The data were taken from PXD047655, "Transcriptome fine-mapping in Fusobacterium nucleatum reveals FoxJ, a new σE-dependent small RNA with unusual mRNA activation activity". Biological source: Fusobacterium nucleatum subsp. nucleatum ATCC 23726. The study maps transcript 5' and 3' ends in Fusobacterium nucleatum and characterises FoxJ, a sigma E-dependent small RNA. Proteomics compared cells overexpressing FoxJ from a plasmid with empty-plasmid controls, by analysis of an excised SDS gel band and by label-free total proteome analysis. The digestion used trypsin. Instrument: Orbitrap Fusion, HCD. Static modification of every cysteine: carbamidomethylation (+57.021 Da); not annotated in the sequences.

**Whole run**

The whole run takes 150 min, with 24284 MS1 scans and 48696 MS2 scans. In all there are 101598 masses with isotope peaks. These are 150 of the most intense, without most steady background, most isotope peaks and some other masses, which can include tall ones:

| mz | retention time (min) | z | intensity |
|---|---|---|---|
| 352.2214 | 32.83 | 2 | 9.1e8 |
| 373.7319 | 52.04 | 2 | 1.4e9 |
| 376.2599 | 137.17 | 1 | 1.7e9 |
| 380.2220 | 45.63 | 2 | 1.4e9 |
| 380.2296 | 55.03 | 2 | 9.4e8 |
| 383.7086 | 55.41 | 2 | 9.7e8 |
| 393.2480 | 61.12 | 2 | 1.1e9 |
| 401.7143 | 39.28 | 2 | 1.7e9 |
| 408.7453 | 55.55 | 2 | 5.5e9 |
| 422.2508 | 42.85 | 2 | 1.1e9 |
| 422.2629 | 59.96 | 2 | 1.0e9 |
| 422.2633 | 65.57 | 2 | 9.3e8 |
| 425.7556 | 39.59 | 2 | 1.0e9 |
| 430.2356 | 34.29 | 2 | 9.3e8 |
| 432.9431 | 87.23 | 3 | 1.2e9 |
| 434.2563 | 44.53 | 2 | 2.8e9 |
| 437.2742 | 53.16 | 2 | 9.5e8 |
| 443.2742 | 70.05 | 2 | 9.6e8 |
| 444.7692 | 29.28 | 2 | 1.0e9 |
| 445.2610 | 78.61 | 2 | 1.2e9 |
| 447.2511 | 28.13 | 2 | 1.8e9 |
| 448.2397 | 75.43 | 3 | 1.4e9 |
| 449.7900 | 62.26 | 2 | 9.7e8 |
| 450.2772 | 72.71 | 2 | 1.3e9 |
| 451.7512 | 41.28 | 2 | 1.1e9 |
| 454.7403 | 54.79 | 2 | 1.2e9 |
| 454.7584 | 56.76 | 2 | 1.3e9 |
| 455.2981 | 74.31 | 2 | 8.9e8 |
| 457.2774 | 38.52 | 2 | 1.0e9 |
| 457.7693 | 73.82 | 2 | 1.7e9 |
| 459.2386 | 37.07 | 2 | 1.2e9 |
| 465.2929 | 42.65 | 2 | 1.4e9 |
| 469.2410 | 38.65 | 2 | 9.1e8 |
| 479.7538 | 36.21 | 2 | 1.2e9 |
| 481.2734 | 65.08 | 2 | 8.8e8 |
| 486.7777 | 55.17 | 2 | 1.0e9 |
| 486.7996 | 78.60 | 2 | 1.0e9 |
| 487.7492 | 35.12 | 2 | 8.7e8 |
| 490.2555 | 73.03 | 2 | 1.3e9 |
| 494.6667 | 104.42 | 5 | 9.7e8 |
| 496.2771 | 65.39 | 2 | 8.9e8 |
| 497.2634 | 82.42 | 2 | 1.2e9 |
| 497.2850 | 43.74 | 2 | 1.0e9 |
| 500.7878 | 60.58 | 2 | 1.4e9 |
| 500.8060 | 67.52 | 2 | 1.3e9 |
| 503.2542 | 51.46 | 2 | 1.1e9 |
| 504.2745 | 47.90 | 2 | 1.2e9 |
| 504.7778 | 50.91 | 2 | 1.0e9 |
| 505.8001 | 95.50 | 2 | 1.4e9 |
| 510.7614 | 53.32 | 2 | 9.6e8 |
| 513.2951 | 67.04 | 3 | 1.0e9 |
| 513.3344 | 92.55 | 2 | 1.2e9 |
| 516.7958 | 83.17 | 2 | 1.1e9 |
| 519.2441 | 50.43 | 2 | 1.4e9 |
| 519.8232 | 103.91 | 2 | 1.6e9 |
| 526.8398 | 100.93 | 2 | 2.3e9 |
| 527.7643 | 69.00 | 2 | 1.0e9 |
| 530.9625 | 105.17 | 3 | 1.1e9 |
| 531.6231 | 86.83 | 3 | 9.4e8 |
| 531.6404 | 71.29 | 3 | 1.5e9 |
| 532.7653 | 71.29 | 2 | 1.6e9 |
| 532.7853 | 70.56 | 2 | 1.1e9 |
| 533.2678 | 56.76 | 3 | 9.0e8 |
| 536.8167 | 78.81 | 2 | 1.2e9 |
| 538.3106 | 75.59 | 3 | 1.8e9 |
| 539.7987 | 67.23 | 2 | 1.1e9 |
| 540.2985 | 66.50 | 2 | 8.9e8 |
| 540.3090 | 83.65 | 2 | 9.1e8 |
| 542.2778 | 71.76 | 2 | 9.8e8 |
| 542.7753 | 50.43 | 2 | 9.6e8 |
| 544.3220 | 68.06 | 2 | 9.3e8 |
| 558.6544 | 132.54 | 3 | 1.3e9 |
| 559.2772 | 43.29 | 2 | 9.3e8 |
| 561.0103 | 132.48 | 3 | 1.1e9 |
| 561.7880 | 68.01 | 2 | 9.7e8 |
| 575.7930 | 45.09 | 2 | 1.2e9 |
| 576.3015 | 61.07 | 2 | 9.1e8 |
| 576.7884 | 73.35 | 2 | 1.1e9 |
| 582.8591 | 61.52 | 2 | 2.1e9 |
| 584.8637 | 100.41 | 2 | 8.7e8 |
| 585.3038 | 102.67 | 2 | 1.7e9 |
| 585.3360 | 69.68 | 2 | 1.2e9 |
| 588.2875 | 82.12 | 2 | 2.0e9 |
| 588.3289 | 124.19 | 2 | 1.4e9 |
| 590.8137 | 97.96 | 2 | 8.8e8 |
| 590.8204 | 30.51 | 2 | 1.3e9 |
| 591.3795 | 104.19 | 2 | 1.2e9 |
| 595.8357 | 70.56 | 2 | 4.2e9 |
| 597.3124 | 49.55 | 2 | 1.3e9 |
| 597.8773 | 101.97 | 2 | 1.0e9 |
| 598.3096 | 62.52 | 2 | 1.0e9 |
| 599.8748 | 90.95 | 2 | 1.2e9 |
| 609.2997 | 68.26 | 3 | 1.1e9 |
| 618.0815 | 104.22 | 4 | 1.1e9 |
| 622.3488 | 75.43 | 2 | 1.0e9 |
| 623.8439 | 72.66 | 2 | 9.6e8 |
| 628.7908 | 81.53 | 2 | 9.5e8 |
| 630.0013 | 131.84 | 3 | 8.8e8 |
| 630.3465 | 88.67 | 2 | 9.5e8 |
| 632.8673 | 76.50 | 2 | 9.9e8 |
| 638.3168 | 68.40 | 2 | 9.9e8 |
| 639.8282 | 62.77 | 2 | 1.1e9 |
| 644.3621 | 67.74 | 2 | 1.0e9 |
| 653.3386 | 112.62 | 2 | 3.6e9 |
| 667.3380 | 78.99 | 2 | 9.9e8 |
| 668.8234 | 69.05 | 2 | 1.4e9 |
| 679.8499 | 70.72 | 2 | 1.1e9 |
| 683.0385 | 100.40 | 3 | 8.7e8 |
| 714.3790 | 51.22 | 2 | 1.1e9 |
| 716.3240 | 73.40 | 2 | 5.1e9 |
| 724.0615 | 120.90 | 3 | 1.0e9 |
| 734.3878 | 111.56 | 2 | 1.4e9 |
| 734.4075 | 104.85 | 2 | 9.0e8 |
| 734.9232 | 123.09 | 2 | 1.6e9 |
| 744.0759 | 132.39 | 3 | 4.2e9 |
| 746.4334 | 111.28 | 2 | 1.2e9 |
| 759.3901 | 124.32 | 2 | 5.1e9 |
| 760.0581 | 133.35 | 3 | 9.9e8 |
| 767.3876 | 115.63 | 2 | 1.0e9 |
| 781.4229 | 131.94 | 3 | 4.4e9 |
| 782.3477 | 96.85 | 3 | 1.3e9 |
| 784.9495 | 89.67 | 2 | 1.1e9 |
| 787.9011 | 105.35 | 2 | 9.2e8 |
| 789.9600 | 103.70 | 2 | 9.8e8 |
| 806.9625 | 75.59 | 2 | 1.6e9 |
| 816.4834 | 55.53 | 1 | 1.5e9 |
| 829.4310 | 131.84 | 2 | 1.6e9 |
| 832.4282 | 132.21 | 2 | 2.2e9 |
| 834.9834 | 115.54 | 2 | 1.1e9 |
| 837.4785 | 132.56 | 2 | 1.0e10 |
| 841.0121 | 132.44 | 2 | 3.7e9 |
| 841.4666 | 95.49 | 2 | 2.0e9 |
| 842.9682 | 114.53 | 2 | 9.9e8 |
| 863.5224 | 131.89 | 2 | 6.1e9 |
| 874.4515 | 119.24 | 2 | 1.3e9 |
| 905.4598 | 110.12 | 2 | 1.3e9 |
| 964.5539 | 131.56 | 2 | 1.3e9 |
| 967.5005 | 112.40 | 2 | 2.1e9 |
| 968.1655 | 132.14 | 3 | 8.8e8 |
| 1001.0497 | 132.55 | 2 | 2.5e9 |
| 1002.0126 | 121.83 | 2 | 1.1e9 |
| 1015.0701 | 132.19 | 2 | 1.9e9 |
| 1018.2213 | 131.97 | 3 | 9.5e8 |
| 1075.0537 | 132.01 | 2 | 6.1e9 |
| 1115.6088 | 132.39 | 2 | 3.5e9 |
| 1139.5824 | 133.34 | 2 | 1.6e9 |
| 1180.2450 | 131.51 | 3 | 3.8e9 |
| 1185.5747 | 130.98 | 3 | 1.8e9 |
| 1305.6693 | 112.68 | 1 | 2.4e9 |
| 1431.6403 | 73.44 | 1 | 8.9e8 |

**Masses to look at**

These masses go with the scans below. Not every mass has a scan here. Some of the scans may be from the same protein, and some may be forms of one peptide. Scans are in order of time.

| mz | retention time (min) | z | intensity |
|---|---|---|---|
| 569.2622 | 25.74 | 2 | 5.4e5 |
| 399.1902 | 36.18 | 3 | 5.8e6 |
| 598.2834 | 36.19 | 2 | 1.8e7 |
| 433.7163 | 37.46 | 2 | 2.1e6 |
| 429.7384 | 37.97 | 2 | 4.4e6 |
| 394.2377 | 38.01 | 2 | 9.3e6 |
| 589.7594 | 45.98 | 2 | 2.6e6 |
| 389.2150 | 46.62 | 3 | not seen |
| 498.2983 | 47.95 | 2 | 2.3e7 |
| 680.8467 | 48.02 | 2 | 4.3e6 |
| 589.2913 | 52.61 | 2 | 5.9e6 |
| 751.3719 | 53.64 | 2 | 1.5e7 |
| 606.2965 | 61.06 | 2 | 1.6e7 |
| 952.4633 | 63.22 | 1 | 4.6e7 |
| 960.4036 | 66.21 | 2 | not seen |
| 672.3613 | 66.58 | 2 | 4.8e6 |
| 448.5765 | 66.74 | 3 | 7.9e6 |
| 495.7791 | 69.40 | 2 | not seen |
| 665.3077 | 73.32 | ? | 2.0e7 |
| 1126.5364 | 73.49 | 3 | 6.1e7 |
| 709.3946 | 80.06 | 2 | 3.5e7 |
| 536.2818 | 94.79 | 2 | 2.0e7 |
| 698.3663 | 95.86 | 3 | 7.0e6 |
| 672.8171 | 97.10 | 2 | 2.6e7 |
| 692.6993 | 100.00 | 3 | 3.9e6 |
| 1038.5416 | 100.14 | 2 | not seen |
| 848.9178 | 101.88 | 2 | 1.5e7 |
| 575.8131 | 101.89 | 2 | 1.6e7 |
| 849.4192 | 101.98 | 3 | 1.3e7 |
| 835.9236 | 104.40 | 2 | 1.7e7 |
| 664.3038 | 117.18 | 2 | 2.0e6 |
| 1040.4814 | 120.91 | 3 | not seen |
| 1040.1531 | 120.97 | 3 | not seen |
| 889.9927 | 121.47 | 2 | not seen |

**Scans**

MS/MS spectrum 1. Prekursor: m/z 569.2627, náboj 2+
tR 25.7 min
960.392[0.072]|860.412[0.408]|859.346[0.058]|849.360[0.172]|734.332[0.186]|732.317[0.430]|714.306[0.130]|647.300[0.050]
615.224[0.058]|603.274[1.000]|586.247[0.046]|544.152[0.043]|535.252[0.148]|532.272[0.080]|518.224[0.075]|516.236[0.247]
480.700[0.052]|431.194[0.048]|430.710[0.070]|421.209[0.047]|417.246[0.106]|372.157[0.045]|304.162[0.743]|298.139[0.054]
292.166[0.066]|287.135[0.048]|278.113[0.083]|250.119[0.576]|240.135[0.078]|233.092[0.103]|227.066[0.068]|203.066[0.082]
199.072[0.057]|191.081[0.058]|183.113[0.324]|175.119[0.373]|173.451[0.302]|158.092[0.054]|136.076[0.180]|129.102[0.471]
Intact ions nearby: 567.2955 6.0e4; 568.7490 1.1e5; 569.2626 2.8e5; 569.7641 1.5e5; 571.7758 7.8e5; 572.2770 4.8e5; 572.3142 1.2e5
Peptide call: NYKEPSDER (high, 99%)
From: Uncharacterized protein (HMPREF0397_1153, D5RD68)
Assignments:
y5 603.274
y2 304.162
a2 250.119
y6 732.317
y7 860.412
y1 175.119
Imm-Y 136.076
b4 535.252
y6-H2O 714.306
b2 278.113
SD internal 203.066
b4-NH3 518.224
y7(2+) 430.710
YK internal 292.166
y1-NH3 158.092
y2-NH3 287.135
YKE internal 421.209
y5-NH3 586.247

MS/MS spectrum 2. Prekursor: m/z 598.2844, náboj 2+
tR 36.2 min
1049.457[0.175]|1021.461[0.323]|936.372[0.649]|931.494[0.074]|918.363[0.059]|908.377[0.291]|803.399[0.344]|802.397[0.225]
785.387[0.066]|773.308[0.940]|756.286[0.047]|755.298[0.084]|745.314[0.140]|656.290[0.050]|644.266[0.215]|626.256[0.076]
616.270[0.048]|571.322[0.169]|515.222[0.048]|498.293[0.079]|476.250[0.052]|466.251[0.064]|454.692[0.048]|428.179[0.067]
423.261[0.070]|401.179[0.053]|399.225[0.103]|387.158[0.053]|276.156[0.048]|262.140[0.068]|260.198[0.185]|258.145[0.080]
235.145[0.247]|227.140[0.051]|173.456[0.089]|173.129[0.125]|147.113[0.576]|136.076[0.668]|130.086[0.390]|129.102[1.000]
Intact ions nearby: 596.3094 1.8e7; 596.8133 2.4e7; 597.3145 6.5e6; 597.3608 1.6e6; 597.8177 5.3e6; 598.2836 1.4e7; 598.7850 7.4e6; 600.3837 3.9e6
Peptide call: EDRNEEYLK (high, 99%)
From: Aspartate--ammonia ligase (asnA, P58824)
Assignments:
y1-H2O 129.102
b6 773.308
Imm-Y 136.076
b7 936.372
y1 147.113
y1-NH3 130.086
a8 1021.461
a7 908.377
b5 644.266
y2 260.198
b8 1049.457
a6 745.314
b6-H2O 755.298
b5-H2O 626.256
y3 423.261
b7-H2O 918.363
b6(2+) 387.158
b3 401.179
y7(2+) 476.250
b4 515.222
a5 616.270
b6-NH3 756.286

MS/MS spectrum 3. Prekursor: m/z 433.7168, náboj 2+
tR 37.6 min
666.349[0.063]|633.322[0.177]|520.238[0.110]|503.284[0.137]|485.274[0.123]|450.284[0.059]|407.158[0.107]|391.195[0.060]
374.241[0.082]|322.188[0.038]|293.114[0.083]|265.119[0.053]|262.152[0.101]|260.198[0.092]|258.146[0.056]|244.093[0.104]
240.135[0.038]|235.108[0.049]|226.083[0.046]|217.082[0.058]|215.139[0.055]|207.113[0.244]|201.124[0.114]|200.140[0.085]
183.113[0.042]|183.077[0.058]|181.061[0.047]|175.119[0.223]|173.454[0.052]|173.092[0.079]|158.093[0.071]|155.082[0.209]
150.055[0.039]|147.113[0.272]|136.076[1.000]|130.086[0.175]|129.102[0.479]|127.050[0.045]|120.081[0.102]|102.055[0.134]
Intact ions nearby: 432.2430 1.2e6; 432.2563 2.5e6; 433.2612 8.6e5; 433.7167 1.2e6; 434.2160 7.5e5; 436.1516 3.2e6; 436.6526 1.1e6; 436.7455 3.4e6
Peptide call: EAYENIK (high, 99%)
From: Uncharacterized protein (HMPREF0397_1153, D5RD68)
Assignments:
Imm-Y 136.076
y1-H2O 129.102
y1 147.113
AY-CO internal 207.113
y1-NH3 130.086
y4 503.284
a1 102.055
y4-H2O 485.274
YENI internal 520.238
YEN internal 407.158
EN internal 244.093
y2 260.198
YE internal 293.114
y3 374.241
a2 173.092
y5 666.349
b2-H2O 183.077
YE-CO internal 265.119
AY internal 235.108
EN-H2O internal 226.083

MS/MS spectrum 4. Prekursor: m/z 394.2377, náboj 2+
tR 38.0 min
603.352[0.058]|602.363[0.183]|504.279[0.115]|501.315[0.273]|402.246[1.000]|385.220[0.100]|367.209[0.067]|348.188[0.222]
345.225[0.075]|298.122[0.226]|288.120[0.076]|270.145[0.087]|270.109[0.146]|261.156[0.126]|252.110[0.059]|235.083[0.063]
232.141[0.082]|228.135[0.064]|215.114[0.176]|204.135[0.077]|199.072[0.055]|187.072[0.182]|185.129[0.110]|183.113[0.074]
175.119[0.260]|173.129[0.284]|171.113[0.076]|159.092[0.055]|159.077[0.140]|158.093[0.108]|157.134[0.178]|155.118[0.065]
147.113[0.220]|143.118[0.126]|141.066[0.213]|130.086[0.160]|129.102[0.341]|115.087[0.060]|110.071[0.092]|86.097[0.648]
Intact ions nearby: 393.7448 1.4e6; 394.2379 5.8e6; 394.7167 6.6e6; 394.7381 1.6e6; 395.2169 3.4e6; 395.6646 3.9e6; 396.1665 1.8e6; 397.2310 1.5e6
Peptide call: IAVGVSGGK (high, 99%)
From: PP-loop family protein (HMPREF0397_1291, D5RDK6)
Assignments:
Imm-L/I 86.097
y1-H2O 129.102
y4 348.188
y1 147.113
a2 157.134
y1-NH3 130.086
y3 261.156
y6 504.279
b2 185.129
y2 204.135
AVG internal 228.135
y7 603.352
Probable second peptide in the scan: ADTVGLGR/2 at m/z 394.72, with y1 175.119, b2 187.072, y2 232.141, b3 288.120, y3 345.225, y4 402.246, y5 501.315, y6 602.363

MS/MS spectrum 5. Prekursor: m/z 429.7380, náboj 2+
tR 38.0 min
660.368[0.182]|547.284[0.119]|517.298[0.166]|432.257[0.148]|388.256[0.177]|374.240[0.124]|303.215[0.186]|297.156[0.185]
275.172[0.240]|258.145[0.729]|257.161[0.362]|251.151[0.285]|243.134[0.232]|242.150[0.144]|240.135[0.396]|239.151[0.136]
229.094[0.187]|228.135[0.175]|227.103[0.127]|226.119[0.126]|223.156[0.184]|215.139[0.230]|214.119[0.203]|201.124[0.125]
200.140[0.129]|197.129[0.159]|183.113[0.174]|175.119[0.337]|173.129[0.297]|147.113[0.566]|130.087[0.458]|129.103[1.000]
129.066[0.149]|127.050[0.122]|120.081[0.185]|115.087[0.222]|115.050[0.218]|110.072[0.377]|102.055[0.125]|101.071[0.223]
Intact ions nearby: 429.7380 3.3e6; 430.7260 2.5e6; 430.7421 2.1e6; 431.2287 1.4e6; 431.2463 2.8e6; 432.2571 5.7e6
Peptide call: GGNLEIQK (high, 98%)
From: Uncharacterized protein (HMPREF0397_1153, D5RD68)
Assignments:
y1-H2O 129.103
y2-NH3 258.145
y1 147.113
y1-NH3 130.087
y2-H2O 257.161
y2 275.172
Imm-Q 101.071
b2 115.050
b3 229.094
y3 388.256
y4 517.298
Imm-E 102.055

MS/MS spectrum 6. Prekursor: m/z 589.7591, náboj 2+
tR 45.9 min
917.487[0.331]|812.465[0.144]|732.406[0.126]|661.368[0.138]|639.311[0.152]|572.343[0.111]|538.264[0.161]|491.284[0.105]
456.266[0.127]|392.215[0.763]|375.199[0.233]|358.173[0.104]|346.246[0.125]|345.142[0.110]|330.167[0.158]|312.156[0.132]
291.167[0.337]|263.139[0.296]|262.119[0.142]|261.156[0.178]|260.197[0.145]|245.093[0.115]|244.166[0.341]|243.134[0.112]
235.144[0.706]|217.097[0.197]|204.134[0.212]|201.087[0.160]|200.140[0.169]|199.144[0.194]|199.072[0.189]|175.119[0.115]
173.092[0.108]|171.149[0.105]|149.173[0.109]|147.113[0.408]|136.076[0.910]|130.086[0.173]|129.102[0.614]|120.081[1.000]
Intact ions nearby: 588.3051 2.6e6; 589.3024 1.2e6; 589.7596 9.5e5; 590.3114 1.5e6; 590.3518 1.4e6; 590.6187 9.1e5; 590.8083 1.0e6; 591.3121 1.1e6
Peptide call: FNDYTYNNK (high, 99%)
From: Uncharacterized protein (HMPREF0397_1153, D5RD68)
Assignments:
Imm-F 120.081
Imm-Y 136.076
y1-H2O 129.102
y1 147.113
y3 375.199
y2 261.156
y1-NH3 130.086
y4 538.264
y5 639.311
b2 262.119
b2-NH3 245.093
y3-NH3 358.173
Probable second peptide in the scan: VYANAWEAKK/2 at m/z 590.31, with b2 263.139, y3 346.246, y5 661.368, y6 732.406, y8 917.487

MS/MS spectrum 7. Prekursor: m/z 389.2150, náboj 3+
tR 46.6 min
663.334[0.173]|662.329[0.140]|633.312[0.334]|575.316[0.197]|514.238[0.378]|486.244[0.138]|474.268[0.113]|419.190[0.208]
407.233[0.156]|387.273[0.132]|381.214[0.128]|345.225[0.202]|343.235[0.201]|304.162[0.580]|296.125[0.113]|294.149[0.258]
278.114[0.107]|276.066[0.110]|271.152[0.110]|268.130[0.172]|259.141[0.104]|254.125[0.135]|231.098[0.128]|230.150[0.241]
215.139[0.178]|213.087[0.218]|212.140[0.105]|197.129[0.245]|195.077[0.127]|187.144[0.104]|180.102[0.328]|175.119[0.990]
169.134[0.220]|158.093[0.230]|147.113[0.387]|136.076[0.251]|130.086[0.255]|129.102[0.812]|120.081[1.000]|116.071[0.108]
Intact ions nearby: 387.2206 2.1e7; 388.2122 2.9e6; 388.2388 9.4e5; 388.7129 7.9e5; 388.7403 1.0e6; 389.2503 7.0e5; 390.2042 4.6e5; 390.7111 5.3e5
Peptide call: unassigned

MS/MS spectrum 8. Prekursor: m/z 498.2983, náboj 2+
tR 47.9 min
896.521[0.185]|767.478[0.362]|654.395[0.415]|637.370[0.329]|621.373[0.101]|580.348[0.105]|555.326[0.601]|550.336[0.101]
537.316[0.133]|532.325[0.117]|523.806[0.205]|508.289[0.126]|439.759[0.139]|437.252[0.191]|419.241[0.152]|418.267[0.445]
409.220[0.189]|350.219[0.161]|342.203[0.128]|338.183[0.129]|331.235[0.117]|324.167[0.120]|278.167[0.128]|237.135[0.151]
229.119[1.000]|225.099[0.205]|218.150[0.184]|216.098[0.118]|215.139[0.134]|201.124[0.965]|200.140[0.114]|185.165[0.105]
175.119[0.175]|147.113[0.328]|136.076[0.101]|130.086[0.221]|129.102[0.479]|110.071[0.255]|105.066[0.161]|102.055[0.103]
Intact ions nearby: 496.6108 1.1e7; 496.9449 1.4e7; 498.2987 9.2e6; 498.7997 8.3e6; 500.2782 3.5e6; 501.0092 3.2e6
Peptide call: VEIVHSLAK (high, 99%)
From: Aspartate--ammonia ligase (asnA, P58824)
Assignments:
b2 229.119
a2 201.124
y5 555.326
y1-H2O 129.102
y4 418.267
y6 654.395
y7 767.478
y6-NH3 637.370
y1 147.113
Imm-H 110.071
y1-NH3 130.086
HS internal 225.099
IVHS internal 437.252
HSLA internal 409.220
y8 896.521
y2 218.150
IVH internal 350.219
VH internal 237.135
y8-H2O(2+) 439.759
y5-H2O 537.316
HSL internal 338.183
y5(2+) 278.167
b3 342.203
VHS internal 324.167
y3 331.235
y2-H2O 200.140
Imm-E 102.055

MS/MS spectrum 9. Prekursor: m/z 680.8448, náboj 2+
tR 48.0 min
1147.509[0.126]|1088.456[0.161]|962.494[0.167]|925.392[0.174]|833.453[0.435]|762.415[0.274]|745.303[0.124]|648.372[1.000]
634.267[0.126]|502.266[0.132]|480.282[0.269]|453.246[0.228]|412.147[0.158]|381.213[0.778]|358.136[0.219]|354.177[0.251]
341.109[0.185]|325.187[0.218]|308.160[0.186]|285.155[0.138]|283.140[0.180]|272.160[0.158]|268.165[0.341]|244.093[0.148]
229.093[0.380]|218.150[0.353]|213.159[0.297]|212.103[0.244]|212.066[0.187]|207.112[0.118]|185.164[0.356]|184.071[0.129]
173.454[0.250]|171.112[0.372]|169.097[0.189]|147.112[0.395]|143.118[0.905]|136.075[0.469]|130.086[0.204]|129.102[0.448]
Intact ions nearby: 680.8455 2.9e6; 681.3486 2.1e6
Peptide call: AVNNEANPAVYAK (high, 99%)
From: Uncharacterized protein (HMPREF0397_1153, D5RD68)
Assignments:
y6 648.372
a2 143.118
y3 381.213
Imm-Y 136.075
y1-H2O 129.102
y8 833.453
y1 147.112
NN internal 229.093
b2 171.112
y2 218.150
PAV internal 268.165
y7 762.415
y4 480.282
ANPA internal 354.177
NP internal 212.103
NNE internal 358.136
y1-NH3 130.086
PA internal 169.097
ANP internal 283.140
y9 962.494
NE internal 244.093
b3 285.155
PAVYA internal 502.266

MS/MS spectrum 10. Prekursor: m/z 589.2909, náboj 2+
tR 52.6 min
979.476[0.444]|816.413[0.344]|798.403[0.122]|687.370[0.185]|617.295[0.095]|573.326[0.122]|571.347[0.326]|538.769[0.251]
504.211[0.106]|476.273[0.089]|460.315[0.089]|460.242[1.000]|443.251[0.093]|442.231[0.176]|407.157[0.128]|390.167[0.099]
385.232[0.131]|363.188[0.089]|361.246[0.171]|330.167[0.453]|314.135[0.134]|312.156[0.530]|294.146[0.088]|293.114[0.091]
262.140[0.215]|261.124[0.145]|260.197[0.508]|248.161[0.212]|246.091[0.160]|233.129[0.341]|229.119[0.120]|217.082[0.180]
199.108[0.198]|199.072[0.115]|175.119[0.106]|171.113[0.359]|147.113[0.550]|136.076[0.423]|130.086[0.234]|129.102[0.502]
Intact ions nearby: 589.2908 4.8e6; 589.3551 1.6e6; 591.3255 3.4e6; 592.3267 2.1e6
Peptide call: TPYENLPTDK (high, 99%)
From: Uncharacterized protein (HMPREF0397_1153, D5RD68)
Assignments:
y4 460.242
y1 147.113
y1-H2O 129.102
y8 979.476
Imm-Y 136.076
a2 171.113
y7 816.413
PY-CO internal 233.129
y9(2+) 538.769
y1-NH3 130.086
y2 262.140
b2 199.108
y6 687.370
TD internal 217.082
y4-H2O 442.231
PY internal 261.124
PTD internal 314.135
YEN internal 407.157
y5 573.326
y7-H2O 798.403
TD-H2O internal 199.072
PYEN internal 504.211
PYE internal 390.167
PYENL internal 617.295
YE internal 293.114
y3 363.188

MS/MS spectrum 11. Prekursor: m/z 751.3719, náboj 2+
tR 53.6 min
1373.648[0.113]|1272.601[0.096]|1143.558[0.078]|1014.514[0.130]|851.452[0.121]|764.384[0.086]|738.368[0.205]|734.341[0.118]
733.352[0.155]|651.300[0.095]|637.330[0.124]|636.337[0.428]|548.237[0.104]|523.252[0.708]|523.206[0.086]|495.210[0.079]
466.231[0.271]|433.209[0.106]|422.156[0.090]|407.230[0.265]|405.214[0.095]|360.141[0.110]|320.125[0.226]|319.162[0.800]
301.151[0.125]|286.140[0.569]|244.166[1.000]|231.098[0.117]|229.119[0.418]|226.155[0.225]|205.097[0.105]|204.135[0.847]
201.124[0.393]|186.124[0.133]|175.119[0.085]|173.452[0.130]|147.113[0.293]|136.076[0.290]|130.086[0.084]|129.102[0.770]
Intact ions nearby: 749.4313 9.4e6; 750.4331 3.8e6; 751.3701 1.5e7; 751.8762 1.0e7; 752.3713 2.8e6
Peptide call: KTEEYITTEYPK (high, 99%)
From: Aspartate--ammonia ligase (asnA, P58824)
Assignments:
y2 244.166
y1-H2O 129.102
y1 147.113
Imm-Y 136.076
y3 407.230
y2-H2O 226.155
y6 738.368
y8 1014.514
y7 851.452
y11 1373.648
TEE internal 360.141
y10 1272.601
b5 651.300
EEY internal 422.156
TEEY internal 523.206
b6 764.384
y1-NH3 130.086
TTEY internal 495.210
y9 1143.558

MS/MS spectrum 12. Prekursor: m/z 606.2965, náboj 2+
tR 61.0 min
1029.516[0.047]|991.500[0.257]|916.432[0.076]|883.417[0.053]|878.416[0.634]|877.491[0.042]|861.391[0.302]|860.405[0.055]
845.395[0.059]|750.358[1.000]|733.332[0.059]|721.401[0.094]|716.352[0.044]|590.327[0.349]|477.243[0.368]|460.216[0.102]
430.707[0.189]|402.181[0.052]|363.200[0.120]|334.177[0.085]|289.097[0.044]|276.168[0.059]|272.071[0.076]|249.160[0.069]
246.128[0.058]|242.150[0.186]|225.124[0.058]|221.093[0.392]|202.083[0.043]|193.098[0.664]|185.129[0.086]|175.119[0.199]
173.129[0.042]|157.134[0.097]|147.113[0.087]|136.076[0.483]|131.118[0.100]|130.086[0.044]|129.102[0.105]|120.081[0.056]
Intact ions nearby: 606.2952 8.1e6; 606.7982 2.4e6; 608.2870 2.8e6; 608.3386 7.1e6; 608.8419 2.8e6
Peptide call: GYLQCINSTR (high, 99%)
From: Glucose-1-phosphate adenylyltransferase, GlgD subunit (glgD, D5RDM0)
Assignments:
y6 750.358
a2 193.098
y7 878.416
Imm-Y 136.076
b2 221.093
y4 477.243
y5 590.327
y7-NH3 861.391
y8 991.500
y1 175.119
y7-H2O(2+) 430.707
LQ internal 242.150
y3 363.200
y4-NH3 460.216
b3 334.177
y6-NH3 733.332
y2 276.168
y7-H2O 860.405
LQC internal 402.181
QC internal 289.097
NS internal 202.083

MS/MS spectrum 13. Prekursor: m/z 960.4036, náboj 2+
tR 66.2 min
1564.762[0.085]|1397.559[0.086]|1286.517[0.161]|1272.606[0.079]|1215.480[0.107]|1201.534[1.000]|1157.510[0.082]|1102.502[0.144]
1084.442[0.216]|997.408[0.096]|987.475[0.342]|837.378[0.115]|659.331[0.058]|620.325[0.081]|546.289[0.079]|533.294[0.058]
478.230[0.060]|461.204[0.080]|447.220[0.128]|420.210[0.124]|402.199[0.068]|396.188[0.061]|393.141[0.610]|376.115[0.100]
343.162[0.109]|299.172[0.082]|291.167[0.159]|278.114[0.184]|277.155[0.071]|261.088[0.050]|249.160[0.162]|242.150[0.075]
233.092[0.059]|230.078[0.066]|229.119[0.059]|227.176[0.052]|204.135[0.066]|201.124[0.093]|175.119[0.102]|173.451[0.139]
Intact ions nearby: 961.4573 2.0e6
Peptide call: YNDIQAMSCGCSIESGK (high, 99%)
From: PP-loop family protein (HMPREF0397_1291, D5RDK6)
Assignments:
b3 393.141
y10 1084.442
b2 278.114
y12 1286.517
y3 291.167
y4 420.210
y8 837.378
NDI internal 343.162
y11 1215.480
b3-NH3 376.115
y9 997.408
SI internal 201.124
y13-NH3 1397.559
y6 620.325
IQ internal 242.150
y4-H2O 402.199
y2 204.135
ND internal 230.078
DI internal 229.119
y5 533.294
b2-NH3 261.088

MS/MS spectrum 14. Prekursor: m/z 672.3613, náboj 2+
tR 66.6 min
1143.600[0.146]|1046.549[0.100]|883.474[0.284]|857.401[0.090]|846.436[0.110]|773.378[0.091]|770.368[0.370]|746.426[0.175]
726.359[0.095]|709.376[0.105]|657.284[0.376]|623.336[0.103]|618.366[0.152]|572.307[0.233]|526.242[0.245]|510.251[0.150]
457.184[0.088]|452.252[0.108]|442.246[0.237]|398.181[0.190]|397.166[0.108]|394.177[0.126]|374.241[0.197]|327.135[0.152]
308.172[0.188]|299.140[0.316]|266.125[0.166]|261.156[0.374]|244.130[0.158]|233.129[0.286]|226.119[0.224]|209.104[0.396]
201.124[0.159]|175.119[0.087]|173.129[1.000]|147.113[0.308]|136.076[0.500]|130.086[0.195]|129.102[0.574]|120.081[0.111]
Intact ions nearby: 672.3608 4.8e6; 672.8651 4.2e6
Peptide call: SLPYHQMILNK (high, 99%)
From: Aspartate--ammonia ligase (asnA, P58824)
Assignments:
a2 173.129
y1-H2O 129.102
Imm-Y 136.076
PYHQM internal 657.284
y2 261.156
PYHQMI internal 770.368
y1 147.113
PYHQ internal 526.242
y7(2+) 442.246
y9(2+) 572.307
y3 374.241
y1-NH3 130.086
PYH internal 398.181
y6 746.426
HQ internal 266.125
b2 201.124
y2-NH3 244.130
y5 618.366
HQMI internal 510.251
y9 1143.600
HQM internal 397.166
y8 1046.549
b6 726.359
b7 857.401

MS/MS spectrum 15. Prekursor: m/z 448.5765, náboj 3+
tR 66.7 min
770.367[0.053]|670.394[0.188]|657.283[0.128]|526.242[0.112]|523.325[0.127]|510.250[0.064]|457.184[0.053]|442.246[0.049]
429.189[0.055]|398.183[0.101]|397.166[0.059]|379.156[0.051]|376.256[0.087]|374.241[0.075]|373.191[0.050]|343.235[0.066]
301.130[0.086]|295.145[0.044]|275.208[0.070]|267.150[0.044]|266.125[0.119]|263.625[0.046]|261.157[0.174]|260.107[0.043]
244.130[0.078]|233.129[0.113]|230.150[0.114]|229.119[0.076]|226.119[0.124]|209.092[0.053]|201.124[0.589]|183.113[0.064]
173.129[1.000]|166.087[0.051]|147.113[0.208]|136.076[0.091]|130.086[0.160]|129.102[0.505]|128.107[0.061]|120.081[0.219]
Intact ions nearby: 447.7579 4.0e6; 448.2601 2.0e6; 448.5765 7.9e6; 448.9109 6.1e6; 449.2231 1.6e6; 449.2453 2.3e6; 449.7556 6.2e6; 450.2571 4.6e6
The same neutral mass as scan 14, at another charge and at about the same time. The peaks in common include scan 14's b2, y1, y2, y3 and y7(2+).
Peptide call: SLPYHQMILNK (high, 99%)
From: Aspartate--ammonia ligase (asnA, P58824)
Assignments:
a2 173.129
b2 201.124
y1-H2O 129.102
y1 147.113
y2 261.157
y1-NH3 130.086
PYHQM internal 657.283
HQ internal 266.125
PYHQ internal 526.242
PYH internal 398.183
Imm-Y 136.076
YH internal 301.130
y2-NH3 244.130
y3 374.241
b2-H2O 183.113
HQMI internal 510.250
HQM internal 397.166
YHQ internal 429.189
PYHQMI internal 770.367
QMI internal 373.191
y7(2+) 442.246
QM internal 260.107

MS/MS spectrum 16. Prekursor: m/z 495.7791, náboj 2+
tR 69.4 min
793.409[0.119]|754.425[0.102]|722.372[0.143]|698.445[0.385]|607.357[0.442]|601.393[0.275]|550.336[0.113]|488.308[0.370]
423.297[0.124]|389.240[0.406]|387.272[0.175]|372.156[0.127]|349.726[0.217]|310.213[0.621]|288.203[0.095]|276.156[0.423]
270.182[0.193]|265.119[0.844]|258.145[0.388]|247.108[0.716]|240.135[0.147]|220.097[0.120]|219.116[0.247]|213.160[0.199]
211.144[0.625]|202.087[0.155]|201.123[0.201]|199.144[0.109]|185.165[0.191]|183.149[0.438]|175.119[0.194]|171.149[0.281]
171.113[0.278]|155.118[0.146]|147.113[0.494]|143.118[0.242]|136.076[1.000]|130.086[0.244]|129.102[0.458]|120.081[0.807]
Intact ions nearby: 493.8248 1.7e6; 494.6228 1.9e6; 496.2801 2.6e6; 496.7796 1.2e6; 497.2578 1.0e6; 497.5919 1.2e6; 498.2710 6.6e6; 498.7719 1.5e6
Peptide call: EYPLVIEK (high, 99%)
From: Glucose-1-phosphate adenylyltransferase, GlgD subunit (glgD, D5RDM0)
Assignments:
Imm-Y 136.076
a2 265.119
PL internal 211.144
PLV internal 310.213
y1 147.113
y1-H2O 129.102
PL-CO internal 183.149
y2 276.156
y3 389.240
y2-H2O 258.145
y6 698.445
y4 488.308
y5 601.393
y1-NH3 130.086
y6(2+) 349.726
LV internal 213.160
LV-CO internal 185.165
b3-H2O 372.156
PLVI internal 423.297

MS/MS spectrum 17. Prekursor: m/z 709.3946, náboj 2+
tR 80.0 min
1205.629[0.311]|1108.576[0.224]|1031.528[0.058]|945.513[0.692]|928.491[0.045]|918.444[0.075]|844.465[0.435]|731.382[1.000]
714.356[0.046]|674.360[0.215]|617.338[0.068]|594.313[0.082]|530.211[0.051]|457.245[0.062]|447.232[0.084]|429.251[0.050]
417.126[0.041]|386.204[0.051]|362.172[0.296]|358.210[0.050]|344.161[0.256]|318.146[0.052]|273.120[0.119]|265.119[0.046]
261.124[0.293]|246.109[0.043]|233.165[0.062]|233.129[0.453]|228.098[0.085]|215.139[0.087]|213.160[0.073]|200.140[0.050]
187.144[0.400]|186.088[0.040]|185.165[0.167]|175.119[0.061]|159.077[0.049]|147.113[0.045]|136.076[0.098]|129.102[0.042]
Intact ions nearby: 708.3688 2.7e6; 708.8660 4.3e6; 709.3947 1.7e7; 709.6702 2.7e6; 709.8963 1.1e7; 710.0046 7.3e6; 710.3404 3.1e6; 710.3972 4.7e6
Peptide call: VLPYTIGGGIGQSR (high, 99%)
From: Aspartate--ammonia ligase (asnA, P58824)
Assignments:
y8 731.382
y10 945.513
PY-CO internal 233.129
y9 844.465
TI-CO internal 187.144
y12 1205.629
PYT internal 362.172
PY internal 261.124
PYT-H2O internal 344.161
y11 1108.576
y7 674.360
a2 185.165
Imm-Y 136.076
TI internal 215.139
y4 447.232
y12-H2O(2+) 594.313
b2 213.160
y6 617.338
y1 175.119
YT internal 265.119
y8-NH3 714.356
y10-NH3 928.491
GQ internal 186.088
Probable second peptide in the scan: SANIILDDADIEK/2 at m/z 708.87, with y1 147.113, b2 159.077, b3 273.120, b4 386.204, y8 918.444, y9 1031.528

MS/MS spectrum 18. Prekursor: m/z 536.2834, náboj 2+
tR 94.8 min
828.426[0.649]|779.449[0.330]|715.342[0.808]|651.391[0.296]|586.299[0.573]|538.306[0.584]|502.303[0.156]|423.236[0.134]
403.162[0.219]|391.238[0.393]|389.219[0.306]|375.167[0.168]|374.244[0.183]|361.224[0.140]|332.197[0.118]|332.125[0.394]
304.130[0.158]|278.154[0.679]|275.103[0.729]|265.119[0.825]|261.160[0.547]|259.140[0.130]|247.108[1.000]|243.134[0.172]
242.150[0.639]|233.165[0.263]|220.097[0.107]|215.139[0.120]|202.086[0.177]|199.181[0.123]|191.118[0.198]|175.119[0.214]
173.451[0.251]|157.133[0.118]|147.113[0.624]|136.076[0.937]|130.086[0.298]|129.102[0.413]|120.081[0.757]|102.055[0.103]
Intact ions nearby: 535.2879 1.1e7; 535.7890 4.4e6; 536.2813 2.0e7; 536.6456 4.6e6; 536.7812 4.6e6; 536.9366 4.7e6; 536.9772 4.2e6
Peptide call: EYGAIFLMK (high, 99%)
From: Aspartate--ammonia ligase (asnA, P58824)
Assignments:
Imm-Y 136.076
a2 265.119
Imm-F 120.081
b2-H2O 275.103
y2 278.154
y1 147.113
y4 538.306
IF internal 261.160
y1-H2O 129.102
b3-H2O 332.125
y3 391.238
y7 779.449
GAIF internal 389.219
y1-NH3 130.086
y5 651.391
IF-CO internal 233.165
b4-H2O 403.162
IFL internal 374.244
AIF internal 332.197
a1 102.055
Probable second peptide in the scan: AGIIEYFTR/2 at m/z 535.29, with y1 175.119, b3 242.150, y3 423.236, y4 586.299, y5 715.342, y6 828.426

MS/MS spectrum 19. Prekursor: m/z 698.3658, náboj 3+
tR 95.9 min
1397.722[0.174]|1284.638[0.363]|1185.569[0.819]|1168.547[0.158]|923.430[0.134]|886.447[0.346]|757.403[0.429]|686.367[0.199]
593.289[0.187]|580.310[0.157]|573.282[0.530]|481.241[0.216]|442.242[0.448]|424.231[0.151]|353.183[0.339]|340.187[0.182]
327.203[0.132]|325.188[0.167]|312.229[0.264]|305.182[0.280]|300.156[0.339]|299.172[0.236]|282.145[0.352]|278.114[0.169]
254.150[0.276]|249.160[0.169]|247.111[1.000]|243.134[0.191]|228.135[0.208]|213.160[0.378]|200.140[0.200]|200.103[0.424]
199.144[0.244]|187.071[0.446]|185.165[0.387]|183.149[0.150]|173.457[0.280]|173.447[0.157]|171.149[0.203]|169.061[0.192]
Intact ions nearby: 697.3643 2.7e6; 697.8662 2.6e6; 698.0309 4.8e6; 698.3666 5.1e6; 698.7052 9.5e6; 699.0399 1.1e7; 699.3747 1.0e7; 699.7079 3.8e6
Peptide call: no peptide assigned

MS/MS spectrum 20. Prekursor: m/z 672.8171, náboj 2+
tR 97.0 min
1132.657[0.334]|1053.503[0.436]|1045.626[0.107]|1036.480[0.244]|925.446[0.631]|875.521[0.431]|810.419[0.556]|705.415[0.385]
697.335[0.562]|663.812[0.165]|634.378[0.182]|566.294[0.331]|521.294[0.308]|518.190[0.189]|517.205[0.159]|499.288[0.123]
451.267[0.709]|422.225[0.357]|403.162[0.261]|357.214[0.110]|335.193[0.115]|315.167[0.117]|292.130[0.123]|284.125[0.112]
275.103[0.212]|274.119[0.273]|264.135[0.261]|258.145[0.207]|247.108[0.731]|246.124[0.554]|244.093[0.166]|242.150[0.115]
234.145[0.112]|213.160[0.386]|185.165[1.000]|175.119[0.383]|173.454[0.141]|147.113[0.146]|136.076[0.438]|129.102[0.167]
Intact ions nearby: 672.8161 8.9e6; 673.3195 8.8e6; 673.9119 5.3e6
Peptide call: QYQDLMDYIR (high, 99%)
From: Glucose-1-phosphate adenylyltransferase, GlgD subunit (glgD, D5RDM0)
Assignments:
y3 451.267
y7 925.446
y5 697.335
y6 810.419
Imm-Y 136.076
y8 1053.503
y1 175.119
y4 566.294
b2-H2O 274.119
a2 264.135
b3-NH3 403.162
y8-NH3 1036.480
b2-NH3 275.103
b4-NH3 518.190
QD internal 244.093
precursor-H2O(2+) 663.812
b4-H2O 517.205
b2 292.130
Probable second peptide in the scan: VLSGLGIAIVSTSK/2 at m/z 672.91, with y1 147.113, b2 213.160, y2 234.145, y3 335.193, b4 357.214, y4 422.225, y5 521.294, y6 634.378, y7 705.415, y9 875.521, y11 1045.626, y12 1132.657

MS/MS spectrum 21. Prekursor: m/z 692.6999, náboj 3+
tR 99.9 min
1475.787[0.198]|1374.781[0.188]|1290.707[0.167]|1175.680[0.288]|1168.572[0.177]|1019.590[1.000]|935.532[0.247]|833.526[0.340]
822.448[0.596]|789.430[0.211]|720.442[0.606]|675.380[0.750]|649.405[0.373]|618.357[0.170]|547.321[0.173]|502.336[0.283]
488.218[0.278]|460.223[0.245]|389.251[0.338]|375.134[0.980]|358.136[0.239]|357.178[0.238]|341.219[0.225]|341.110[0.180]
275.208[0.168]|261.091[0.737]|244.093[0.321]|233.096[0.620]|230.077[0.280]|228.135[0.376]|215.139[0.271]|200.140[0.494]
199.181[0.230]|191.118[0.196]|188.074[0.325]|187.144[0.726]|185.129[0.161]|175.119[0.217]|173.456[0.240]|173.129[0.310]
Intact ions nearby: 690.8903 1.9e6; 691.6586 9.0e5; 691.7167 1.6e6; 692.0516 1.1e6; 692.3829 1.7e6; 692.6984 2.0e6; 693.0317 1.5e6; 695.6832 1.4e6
Peptide call: MENLIANDGVGEIAFLNKK (high, 99%)
From: PP-loop family protein (HMPREF0397_1291, D5RDK6)
Assignments:
y9 1019.590
b3 375.134
b2 261.091
a2 233.096
y6 720.442
NL-CO internal 200.140
NL internal 228.135
y5 649.405
y7 833.526
y3 389.251
EN internal 244.093
y11 1175.680
y4 502.336
ND internal 230.077
b4 488.218
a4 460.223
ANDG internal 358.136
ENL internal 357.178
NLI internal 341.219
y14 1475.787
y2 275.208
y12 1290.707
IA internal 185.129

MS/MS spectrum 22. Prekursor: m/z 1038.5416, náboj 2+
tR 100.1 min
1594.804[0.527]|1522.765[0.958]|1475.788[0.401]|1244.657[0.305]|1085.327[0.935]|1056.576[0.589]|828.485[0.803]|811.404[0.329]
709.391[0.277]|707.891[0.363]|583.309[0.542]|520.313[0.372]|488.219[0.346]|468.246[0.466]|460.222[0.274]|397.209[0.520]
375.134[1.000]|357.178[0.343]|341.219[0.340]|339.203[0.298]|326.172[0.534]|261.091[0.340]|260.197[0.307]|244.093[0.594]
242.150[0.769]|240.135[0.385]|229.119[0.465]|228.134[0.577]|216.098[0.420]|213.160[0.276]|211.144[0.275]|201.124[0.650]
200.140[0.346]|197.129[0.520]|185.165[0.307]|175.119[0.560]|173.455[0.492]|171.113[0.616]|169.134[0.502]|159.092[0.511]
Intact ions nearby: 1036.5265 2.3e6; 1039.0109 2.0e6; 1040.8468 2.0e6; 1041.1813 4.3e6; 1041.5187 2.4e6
The same neutral mass as scan 21, at another charge and at about the same time. Recurring here: that scan's b2, b3, b4 and y14.
Peptide call: MENLIANDGVGEIAFLNKK (low, 60%)
From: PP-loop family protein (HMPREF0397_1291, D5RDK6), if the peptide is right
Assignments:
b3 375.134
y14 1475.788
b4 488.219
b2 261.091
a4 460.222

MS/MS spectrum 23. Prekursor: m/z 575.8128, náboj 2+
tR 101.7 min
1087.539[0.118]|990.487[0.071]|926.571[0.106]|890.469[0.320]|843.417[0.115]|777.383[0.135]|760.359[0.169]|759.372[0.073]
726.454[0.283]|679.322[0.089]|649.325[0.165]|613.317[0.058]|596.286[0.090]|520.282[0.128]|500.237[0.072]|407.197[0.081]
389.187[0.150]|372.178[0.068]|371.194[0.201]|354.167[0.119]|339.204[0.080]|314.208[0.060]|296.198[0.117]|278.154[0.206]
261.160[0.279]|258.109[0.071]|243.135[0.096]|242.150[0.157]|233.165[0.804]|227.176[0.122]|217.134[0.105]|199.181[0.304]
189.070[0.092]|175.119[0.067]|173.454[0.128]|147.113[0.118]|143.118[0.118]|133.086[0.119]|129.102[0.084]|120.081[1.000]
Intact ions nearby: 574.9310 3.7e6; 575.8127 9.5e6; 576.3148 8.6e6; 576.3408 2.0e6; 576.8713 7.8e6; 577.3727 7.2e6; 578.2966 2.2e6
Peptide call: FLLQELEMK (high, 99%)
From: PP-loop family protein (HMPREF0397_1291, D5RDK6)
Assignments:
Imm-F 120.081
a2 233.165
y7 890.469
LL-CO internal 199.181
b2 261.160
y2 278.154
LQE internal 371.194
y6-NH3 760.359
y5 649.325
LQ internal 242.150
y3-H2O 389.187
y6 777.383
y4 520.282
LL internal 227.176
ELE-H2O internal 354.167
y1 147.113
EL internal 243.135
y1-H2O 129.102
y3 407.197
y6-H2O 759.372
QELE internal 500.237
QE internal 258.109
ELE internal 372.178

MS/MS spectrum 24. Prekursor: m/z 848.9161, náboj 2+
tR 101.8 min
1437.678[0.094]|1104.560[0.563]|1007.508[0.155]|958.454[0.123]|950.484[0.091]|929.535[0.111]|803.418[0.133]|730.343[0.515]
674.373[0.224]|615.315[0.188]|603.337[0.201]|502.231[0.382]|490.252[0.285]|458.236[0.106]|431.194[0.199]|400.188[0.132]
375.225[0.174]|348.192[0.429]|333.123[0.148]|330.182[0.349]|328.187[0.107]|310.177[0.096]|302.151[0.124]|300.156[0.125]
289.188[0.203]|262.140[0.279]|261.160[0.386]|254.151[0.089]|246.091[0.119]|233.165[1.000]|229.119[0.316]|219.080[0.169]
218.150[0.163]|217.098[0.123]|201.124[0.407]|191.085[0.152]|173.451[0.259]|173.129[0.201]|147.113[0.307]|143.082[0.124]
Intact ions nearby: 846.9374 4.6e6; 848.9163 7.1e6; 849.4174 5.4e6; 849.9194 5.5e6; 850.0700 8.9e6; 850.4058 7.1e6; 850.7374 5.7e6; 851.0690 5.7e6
Peptide call: FISMNPGFEAIDIDK (high, 99%)
From: PP-loop family protein (HMPREF0397_1291, D5RDK6)
Assignments:
a2 233.165
y10 1104.560
b3 348.192
IS internal 201.124
b2 261.160
PGFEA internal 502.231
b3-H2O 330.182
ID internal 229.119
y1 147.113
y4 490.252
y2 262.140
y6 674.373
IS-CO internal 173.129
y5 603.337
PGFE internal 431.194
PGFEAI internal 615.315
y3 375.225
SM internal 219.080
y9 1007.508
SM-CO internal 191.085
SMN internal 333.123
y7 803.418
AID internal 300.156
PGF internal 302.151
MN internal 246.091
y8 950.484

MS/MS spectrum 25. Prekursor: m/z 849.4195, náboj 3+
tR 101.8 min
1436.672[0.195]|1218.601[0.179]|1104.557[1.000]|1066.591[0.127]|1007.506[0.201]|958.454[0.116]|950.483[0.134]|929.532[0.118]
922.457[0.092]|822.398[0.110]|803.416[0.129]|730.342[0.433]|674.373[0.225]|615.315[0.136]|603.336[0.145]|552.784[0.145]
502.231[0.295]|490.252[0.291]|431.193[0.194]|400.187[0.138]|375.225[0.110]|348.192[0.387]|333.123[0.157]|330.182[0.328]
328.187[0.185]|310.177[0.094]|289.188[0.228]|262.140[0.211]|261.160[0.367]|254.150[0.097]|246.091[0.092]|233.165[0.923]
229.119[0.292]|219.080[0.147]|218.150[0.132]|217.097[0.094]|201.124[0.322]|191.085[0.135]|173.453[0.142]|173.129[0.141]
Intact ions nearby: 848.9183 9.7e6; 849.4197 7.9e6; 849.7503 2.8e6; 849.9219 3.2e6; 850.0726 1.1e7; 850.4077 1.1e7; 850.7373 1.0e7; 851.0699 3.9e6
Peptide call: SKN[Deamidated]FEVKFISM[Oxidation]NPGFEAIDIDK (low, 50%) or SKNFEVKFISM[Oxidation]N[Deamidated]PGFEAIDIDK (very low, 25%) or SKNFEVKFISM[Oxidation]NPGFEAIDIDK selected as M+1 (very low, 15%)
From: PP-loop family protein (HMPREF0397_1291, D5RDK6)
Assignments (first sequence):
y10 1104.557
FIS internal 348.192
FIS-H2O internal 330.182
PGFEA internal 502.231
y4 490.252
y6 674.373
y2 262.140
y9 1007.506
PGFE internal 431.193
y11 1218.601
y5 603.336
y10(2+) 552.784
PGFEAI internal 615.315
y8 950.483
y7 803.416
y3 375.225

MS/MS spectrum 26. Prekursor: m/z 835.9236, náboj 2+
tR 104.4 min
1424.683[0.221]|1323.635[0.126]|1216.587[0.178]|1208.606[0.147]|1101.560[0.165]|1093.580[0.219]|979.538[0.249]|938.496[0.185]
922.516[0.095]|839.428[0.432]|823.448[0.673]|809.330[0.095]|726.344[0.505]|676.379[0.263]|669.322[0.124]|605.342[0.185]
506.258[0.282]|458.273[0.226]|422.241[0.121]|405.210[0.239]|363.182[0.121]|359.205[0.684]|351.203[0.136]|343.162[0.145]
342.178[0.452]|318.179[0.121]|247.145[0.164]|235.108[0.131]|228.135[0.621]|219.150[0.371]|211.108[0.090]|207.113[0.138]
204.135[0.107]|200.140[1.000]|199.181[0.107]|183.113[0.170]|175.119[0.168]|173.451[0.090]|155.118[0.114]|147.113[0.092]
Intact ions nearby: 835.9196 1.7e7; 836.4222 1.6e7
Peptide call: NINLDYVLGYTSGNK (high, 99%)
From: PP-loop family protein (HMPREF0397_1291, D5RDK6)
Assignments:
a2 200.140
b2 228.135
y7 726.344
b3 342.178
y8 839.428
y5 506.258
y4 405.210
y9 938.496
y11 1216.587
y10 1101.560
NLD internal 343.162
y6 669.322
y3 318.179
y1 147.113
b2-NH3 211.108
Probable second peptide in the scan: VFTDDNGVFAFVPSR/2 at m/z 835.91, with y1 175.119, b2 247.145, y3 359.205, y4 458.273, y5 605.342, y6 676.379, y7 823.448, y8 922.516, y9 979.538, y10 1093.580, y11 1208.606, y12 1323.635, y13 1424.683

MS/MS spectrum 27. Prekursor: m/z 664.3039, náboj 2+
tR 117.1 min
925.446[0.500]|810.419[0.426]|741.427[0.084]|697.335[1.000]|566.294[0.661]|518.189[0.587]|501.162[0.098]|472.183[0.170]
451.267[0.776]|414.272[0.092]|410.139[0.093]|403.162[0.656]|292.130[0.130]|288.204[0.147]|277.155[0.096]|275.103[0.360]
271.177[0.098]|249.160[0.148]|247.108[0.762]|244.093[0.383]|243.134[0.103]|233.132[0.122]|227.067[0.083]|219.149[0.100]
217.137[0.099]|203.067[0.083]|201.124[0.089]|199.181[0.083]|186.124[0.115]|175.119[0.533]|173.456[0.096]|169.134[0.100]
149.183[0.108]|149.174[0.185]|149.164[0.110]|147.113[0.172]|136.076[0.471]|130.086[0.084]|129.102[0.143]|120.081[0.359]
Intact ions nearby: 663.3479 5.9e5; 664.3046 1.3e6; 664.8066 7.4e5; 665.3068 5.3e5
Compared with scan 20, this peptide measures about 17.03 Da lighter. Shared peaks include scan 20's y1, y3, y4, y5, y6 and y7. Shifted by that mass: scan 20's b2 to 275.103.
Peptide call: [Gln->pyro-Glu]-QYQDLMDYIR (high, 99%)
From: Glucose-1-phosphate adenylyltransferase, GlgD subunit (glgD, D5RDM0)
Assignments:
y5 697.335
y3 451.267
a2 247.108
y4 566.294
b3 403.162
b4 518.189
y1 175.119
y7 925.446
Imm-Y 136.076
y6 810.419
QD internal 244.093
b2 275.103
YI-CO internal 249.160
y2 288.204
YQ internal 292.130
y2-NH3 271.177
b4-NH3 501.162
YI internal 277.155
MDY internal 410.139

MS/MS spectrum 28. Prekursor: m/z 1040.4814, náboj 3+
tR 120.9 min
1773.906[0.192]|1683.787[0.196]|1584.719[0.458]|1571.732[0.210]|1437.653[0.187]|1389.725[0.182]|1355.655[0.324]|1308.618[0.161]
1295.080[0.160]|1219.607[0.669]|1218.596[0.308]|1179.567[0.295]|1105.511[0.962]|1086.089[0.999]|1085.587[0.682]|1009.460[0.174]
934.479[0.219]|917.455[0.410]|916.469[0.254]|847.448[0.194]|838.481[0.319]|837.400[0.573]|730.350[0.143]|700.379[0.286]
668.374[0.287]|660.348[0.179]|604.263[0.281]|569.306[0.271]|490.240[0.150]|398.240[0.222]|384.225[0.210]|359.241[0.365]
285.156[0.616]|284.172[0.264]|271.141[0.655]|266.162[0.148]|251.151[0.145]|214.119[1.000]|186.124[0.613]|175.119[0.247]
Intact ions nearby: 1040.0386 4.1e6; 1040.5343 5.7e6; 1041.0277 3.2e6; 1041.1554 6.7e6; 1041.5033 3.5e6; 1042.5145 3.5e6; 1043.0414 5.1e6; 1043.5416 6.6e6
Peptide call: NVGLFCGNEELN[Deamidated]SLTDHIGMGAEWDLAR (low, 40%) or NVGLFCGN[Deamidated]EELNSLTDHIGMGAEWDLAR (low, 40%) or NVGLFCGNEELNSLTDHIGMGAEWDLAR selected as M+1 (very low, 5%)
From: Glucose-1-phosphate adenylyltransferase, GlgD subunit (glgD, D5RDM0)
Assignments (first sequence):
b2 214.119
y10 1105.511
b3 271.141
a2 186.124
y8 917.455
y3 359.241
y12 1355.655
y11 1218.596
y1 175.119
b4 384.225
y14 1571.732
b26(2+) 1437.653
y5 660.348
y23(2+) 1295.080
HI internal 251.151

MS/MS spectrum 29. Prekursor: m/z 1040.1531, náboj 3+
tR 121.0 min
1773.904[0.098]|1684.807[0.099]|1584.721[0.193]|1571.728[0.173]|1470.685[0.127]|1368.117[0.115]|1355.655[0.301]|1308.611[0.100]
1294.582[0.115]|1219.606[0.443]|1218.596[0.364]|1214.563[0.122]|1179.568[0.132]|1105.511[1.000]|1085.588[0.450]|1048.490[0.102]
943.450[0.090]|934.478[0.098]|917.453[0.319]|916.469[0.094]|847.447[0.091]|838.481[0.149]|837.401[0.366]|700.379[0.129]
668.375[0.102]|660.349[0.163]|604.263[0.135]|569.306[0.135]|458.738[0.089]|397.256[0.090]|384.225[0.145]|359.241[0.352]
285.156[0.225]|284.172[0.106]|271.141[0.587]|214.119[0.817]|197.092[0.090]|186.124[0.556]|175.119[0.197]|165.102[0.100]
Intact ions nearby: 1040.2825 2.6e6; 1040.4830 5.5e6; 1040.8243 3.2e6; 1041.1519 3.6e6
Peptide call: NVGLFCGNEELNSLTDHIGMGAEWDLAR (high, 99%)
From: Glucose-1-phosphate adenylyltransferase, GlgD subunit (glgD, D5RDM0)
Assignments:
y10 1105.511
b2 214.119
b3 271.141
a2 186.124
y11+i 1219.606
y11 1218.596
y3 359.241
y8 917.453
y12 1355.655
y1 175.119
y14 1571.728
y5 660.349
b4 384.225
y13 1470.685
y22(2+) 1214.563
y23(2+) 1294.582
y24(2+) 1368.117
y9 1048.490
y15 1684.807
b2-NH3 197.092
y17(2+) 943.450

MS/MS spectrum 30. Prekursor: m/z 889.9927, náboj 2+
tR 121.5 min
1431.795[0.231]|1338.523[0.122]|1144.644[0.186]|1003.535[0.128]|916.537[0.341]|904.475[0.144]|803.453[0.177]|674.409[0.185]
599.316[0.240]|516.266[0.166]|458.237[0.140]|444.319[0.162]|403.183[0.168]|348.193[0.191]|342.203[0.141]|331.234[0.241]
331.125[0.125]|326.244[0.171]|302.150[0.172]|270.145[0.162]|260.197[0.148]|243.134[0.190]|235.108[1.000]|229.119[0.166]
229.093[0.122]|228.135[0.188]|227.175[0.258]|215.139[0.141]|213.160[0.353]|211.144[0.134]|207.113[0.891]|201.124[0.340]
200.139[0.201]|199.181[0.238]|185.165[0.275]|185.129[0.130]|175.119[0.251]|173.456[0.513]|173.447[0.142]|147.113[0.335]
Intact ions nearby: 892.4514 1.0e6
Peptide call: AYISSLDILETEIAIK (high, 99%)
From: Aspartate--ammonia ligase (asnA, P58824)
Assignments:
b2 235.108
a2 207.113
y8 916.537
IS internal 201.124
y1 147.113
IL internal 227.175
y3 331.234
IL-CO internal 199.181
y13 1431.795
b3 348.193
LE internal 243.134
y10 1144.644
y6 674.409
y7 803.453
SSLD internal 403.183
LD internal 229.119
y4 444.319
y2 260.197
LDI internal 342.203
LE-CO internal 215.139
IA internal 185.129

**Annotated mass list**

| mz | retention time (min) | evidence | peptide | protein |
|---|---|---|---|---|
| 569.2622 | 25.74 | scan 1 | NYKEPSDER | Uncharacterized protein (D5RD68) |
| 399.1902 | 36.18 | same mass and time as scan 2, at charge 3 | EDRNEEYLK | asnA |
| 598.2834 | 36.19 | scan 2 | EDRNEEYLK | asnA |
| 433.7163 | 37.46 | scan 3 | EAYENIK | Uncharacterized protein (D5RD68) |
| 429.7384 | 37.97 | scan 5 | GGNLEIQK | Uncharacterized protein (D5RD68) |
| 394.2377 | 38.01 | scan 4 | IAVGVSGGK | PP-loop family protein (D5RDK6) |
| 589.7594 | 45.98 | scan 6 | FNDYTYNNK | Uncharacterized protein (D5RD68) |
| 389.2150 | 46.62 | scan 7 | no label | - |
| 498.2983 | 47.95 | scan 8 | VEIVHSLAK | asnA |
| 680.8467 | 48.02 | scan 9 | AVNNEANPAVYAK | Uncharacterized protein (D5RD68) |
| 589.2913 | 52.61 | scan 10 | TPYENLPTDK | Uncharacterized protein (D5RD68) |
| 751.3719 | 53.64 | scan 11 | KTEEYITTEYPK | asnA |
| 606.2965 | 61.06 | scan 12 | GYLQCINSTR | glgD |
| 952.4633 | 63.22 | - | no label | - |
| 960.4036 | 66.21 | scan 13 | YNDIQAMSCGCSIESGK | PP-loop family protein (D5RDK6) |
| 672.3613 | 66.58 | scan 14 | SLPYHQMILNK | asnA |
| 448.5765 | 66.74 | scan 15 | SLPYHQMILNK | asnA |
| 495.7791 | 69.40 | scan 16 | EYPLVIEK | glgD |
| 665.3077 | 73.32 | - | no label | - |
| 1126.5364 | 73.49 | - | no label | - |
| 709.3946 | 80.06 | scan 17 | VLPYTIGGGIGQSR | asnA |
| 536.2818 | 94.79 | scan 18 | EYGAIFLMK | asnA |
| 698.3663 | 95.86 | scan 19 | no label | - |
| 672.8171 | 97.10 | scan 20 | QYQDLMDYIR | glgD |
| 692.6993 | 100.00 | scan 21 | MENLIANDGVGEIAFLNKK | PP-loop family protein (D5RDK6) |
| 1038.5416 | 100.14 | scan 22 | MENLIANDGVGEIAFLNKK (uncertain) | PP-loop family protein (D5RDK6), if the peptide is right |
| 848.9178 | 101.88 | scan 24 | FISMNPGFEAIDIDK | PP-loop family protein (D5RDK6) |
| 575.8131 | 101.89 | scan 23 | FLLQELEMK | PP-loop family protein (D5RDK6) |
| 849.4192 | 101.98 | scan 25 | SKN[Deamidated]FEVKFISM[Oxidation]NPGFEAIDIDK (uncertain) | PP-loop family protein (D5RDK6) |
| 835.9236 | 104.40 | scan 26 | NINLDYVLGYTSGNK | PP-loop family protein (D5RDK6) |
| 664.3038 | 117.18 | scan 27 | [Gln->pyro-Glu]-QYQDLMDYIR | glgD |
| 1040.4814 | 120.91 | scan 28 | NVGLFCGNEELN[Deamidated]SLTDHIGMGAEWDLAR (modification uncertain) | glgD |
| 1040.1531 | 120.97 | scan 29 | NVGLFCGNEELNSLTDHIGMGAEWDLAR | glgD |
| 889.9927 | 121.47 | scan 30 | AYISSLDILETEIAIK | asnA |

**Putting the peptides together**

- Scans 1, 3, 5, 6, 9 and 10: 6 peptides of Uncharacterized protein (HMPREF0397_1153, D5RD68). These scans cover residues 48-60, 95-102, 207-215, 397-403, 440-449 and 455-463 of its 619 residues.
- Scans 2, 8, 11, 14, 15, 17, 18 and 30: 7 peptides of Aspartate--ammonia ligase (asnA, P58824). These scans cover residues 2-17, 69-77, 127-135, 147-158, 194-202 and 268-292 of its 327 residues.
- Scans 4, 13, 21, 23, 24, 25 and 26: 7 peptides of PP-loop family protein (HMPREF0397_1291, D5RDK6). These scans cover residues 1-19, 54-62, 79-100, 212-228, 238-246 and 260-274 of its 277 residues. Scan 22 may belong here too.
- Scans 12, 16, 20, 27, 28 and 29: 4 peptides of Glucose-1-phosphate adenylyltransferase, GlgD subunit (glgD, D5RDM0). These scans cover residues 53-80, 236-245, 361-368 and 376-385 of its 387 residues.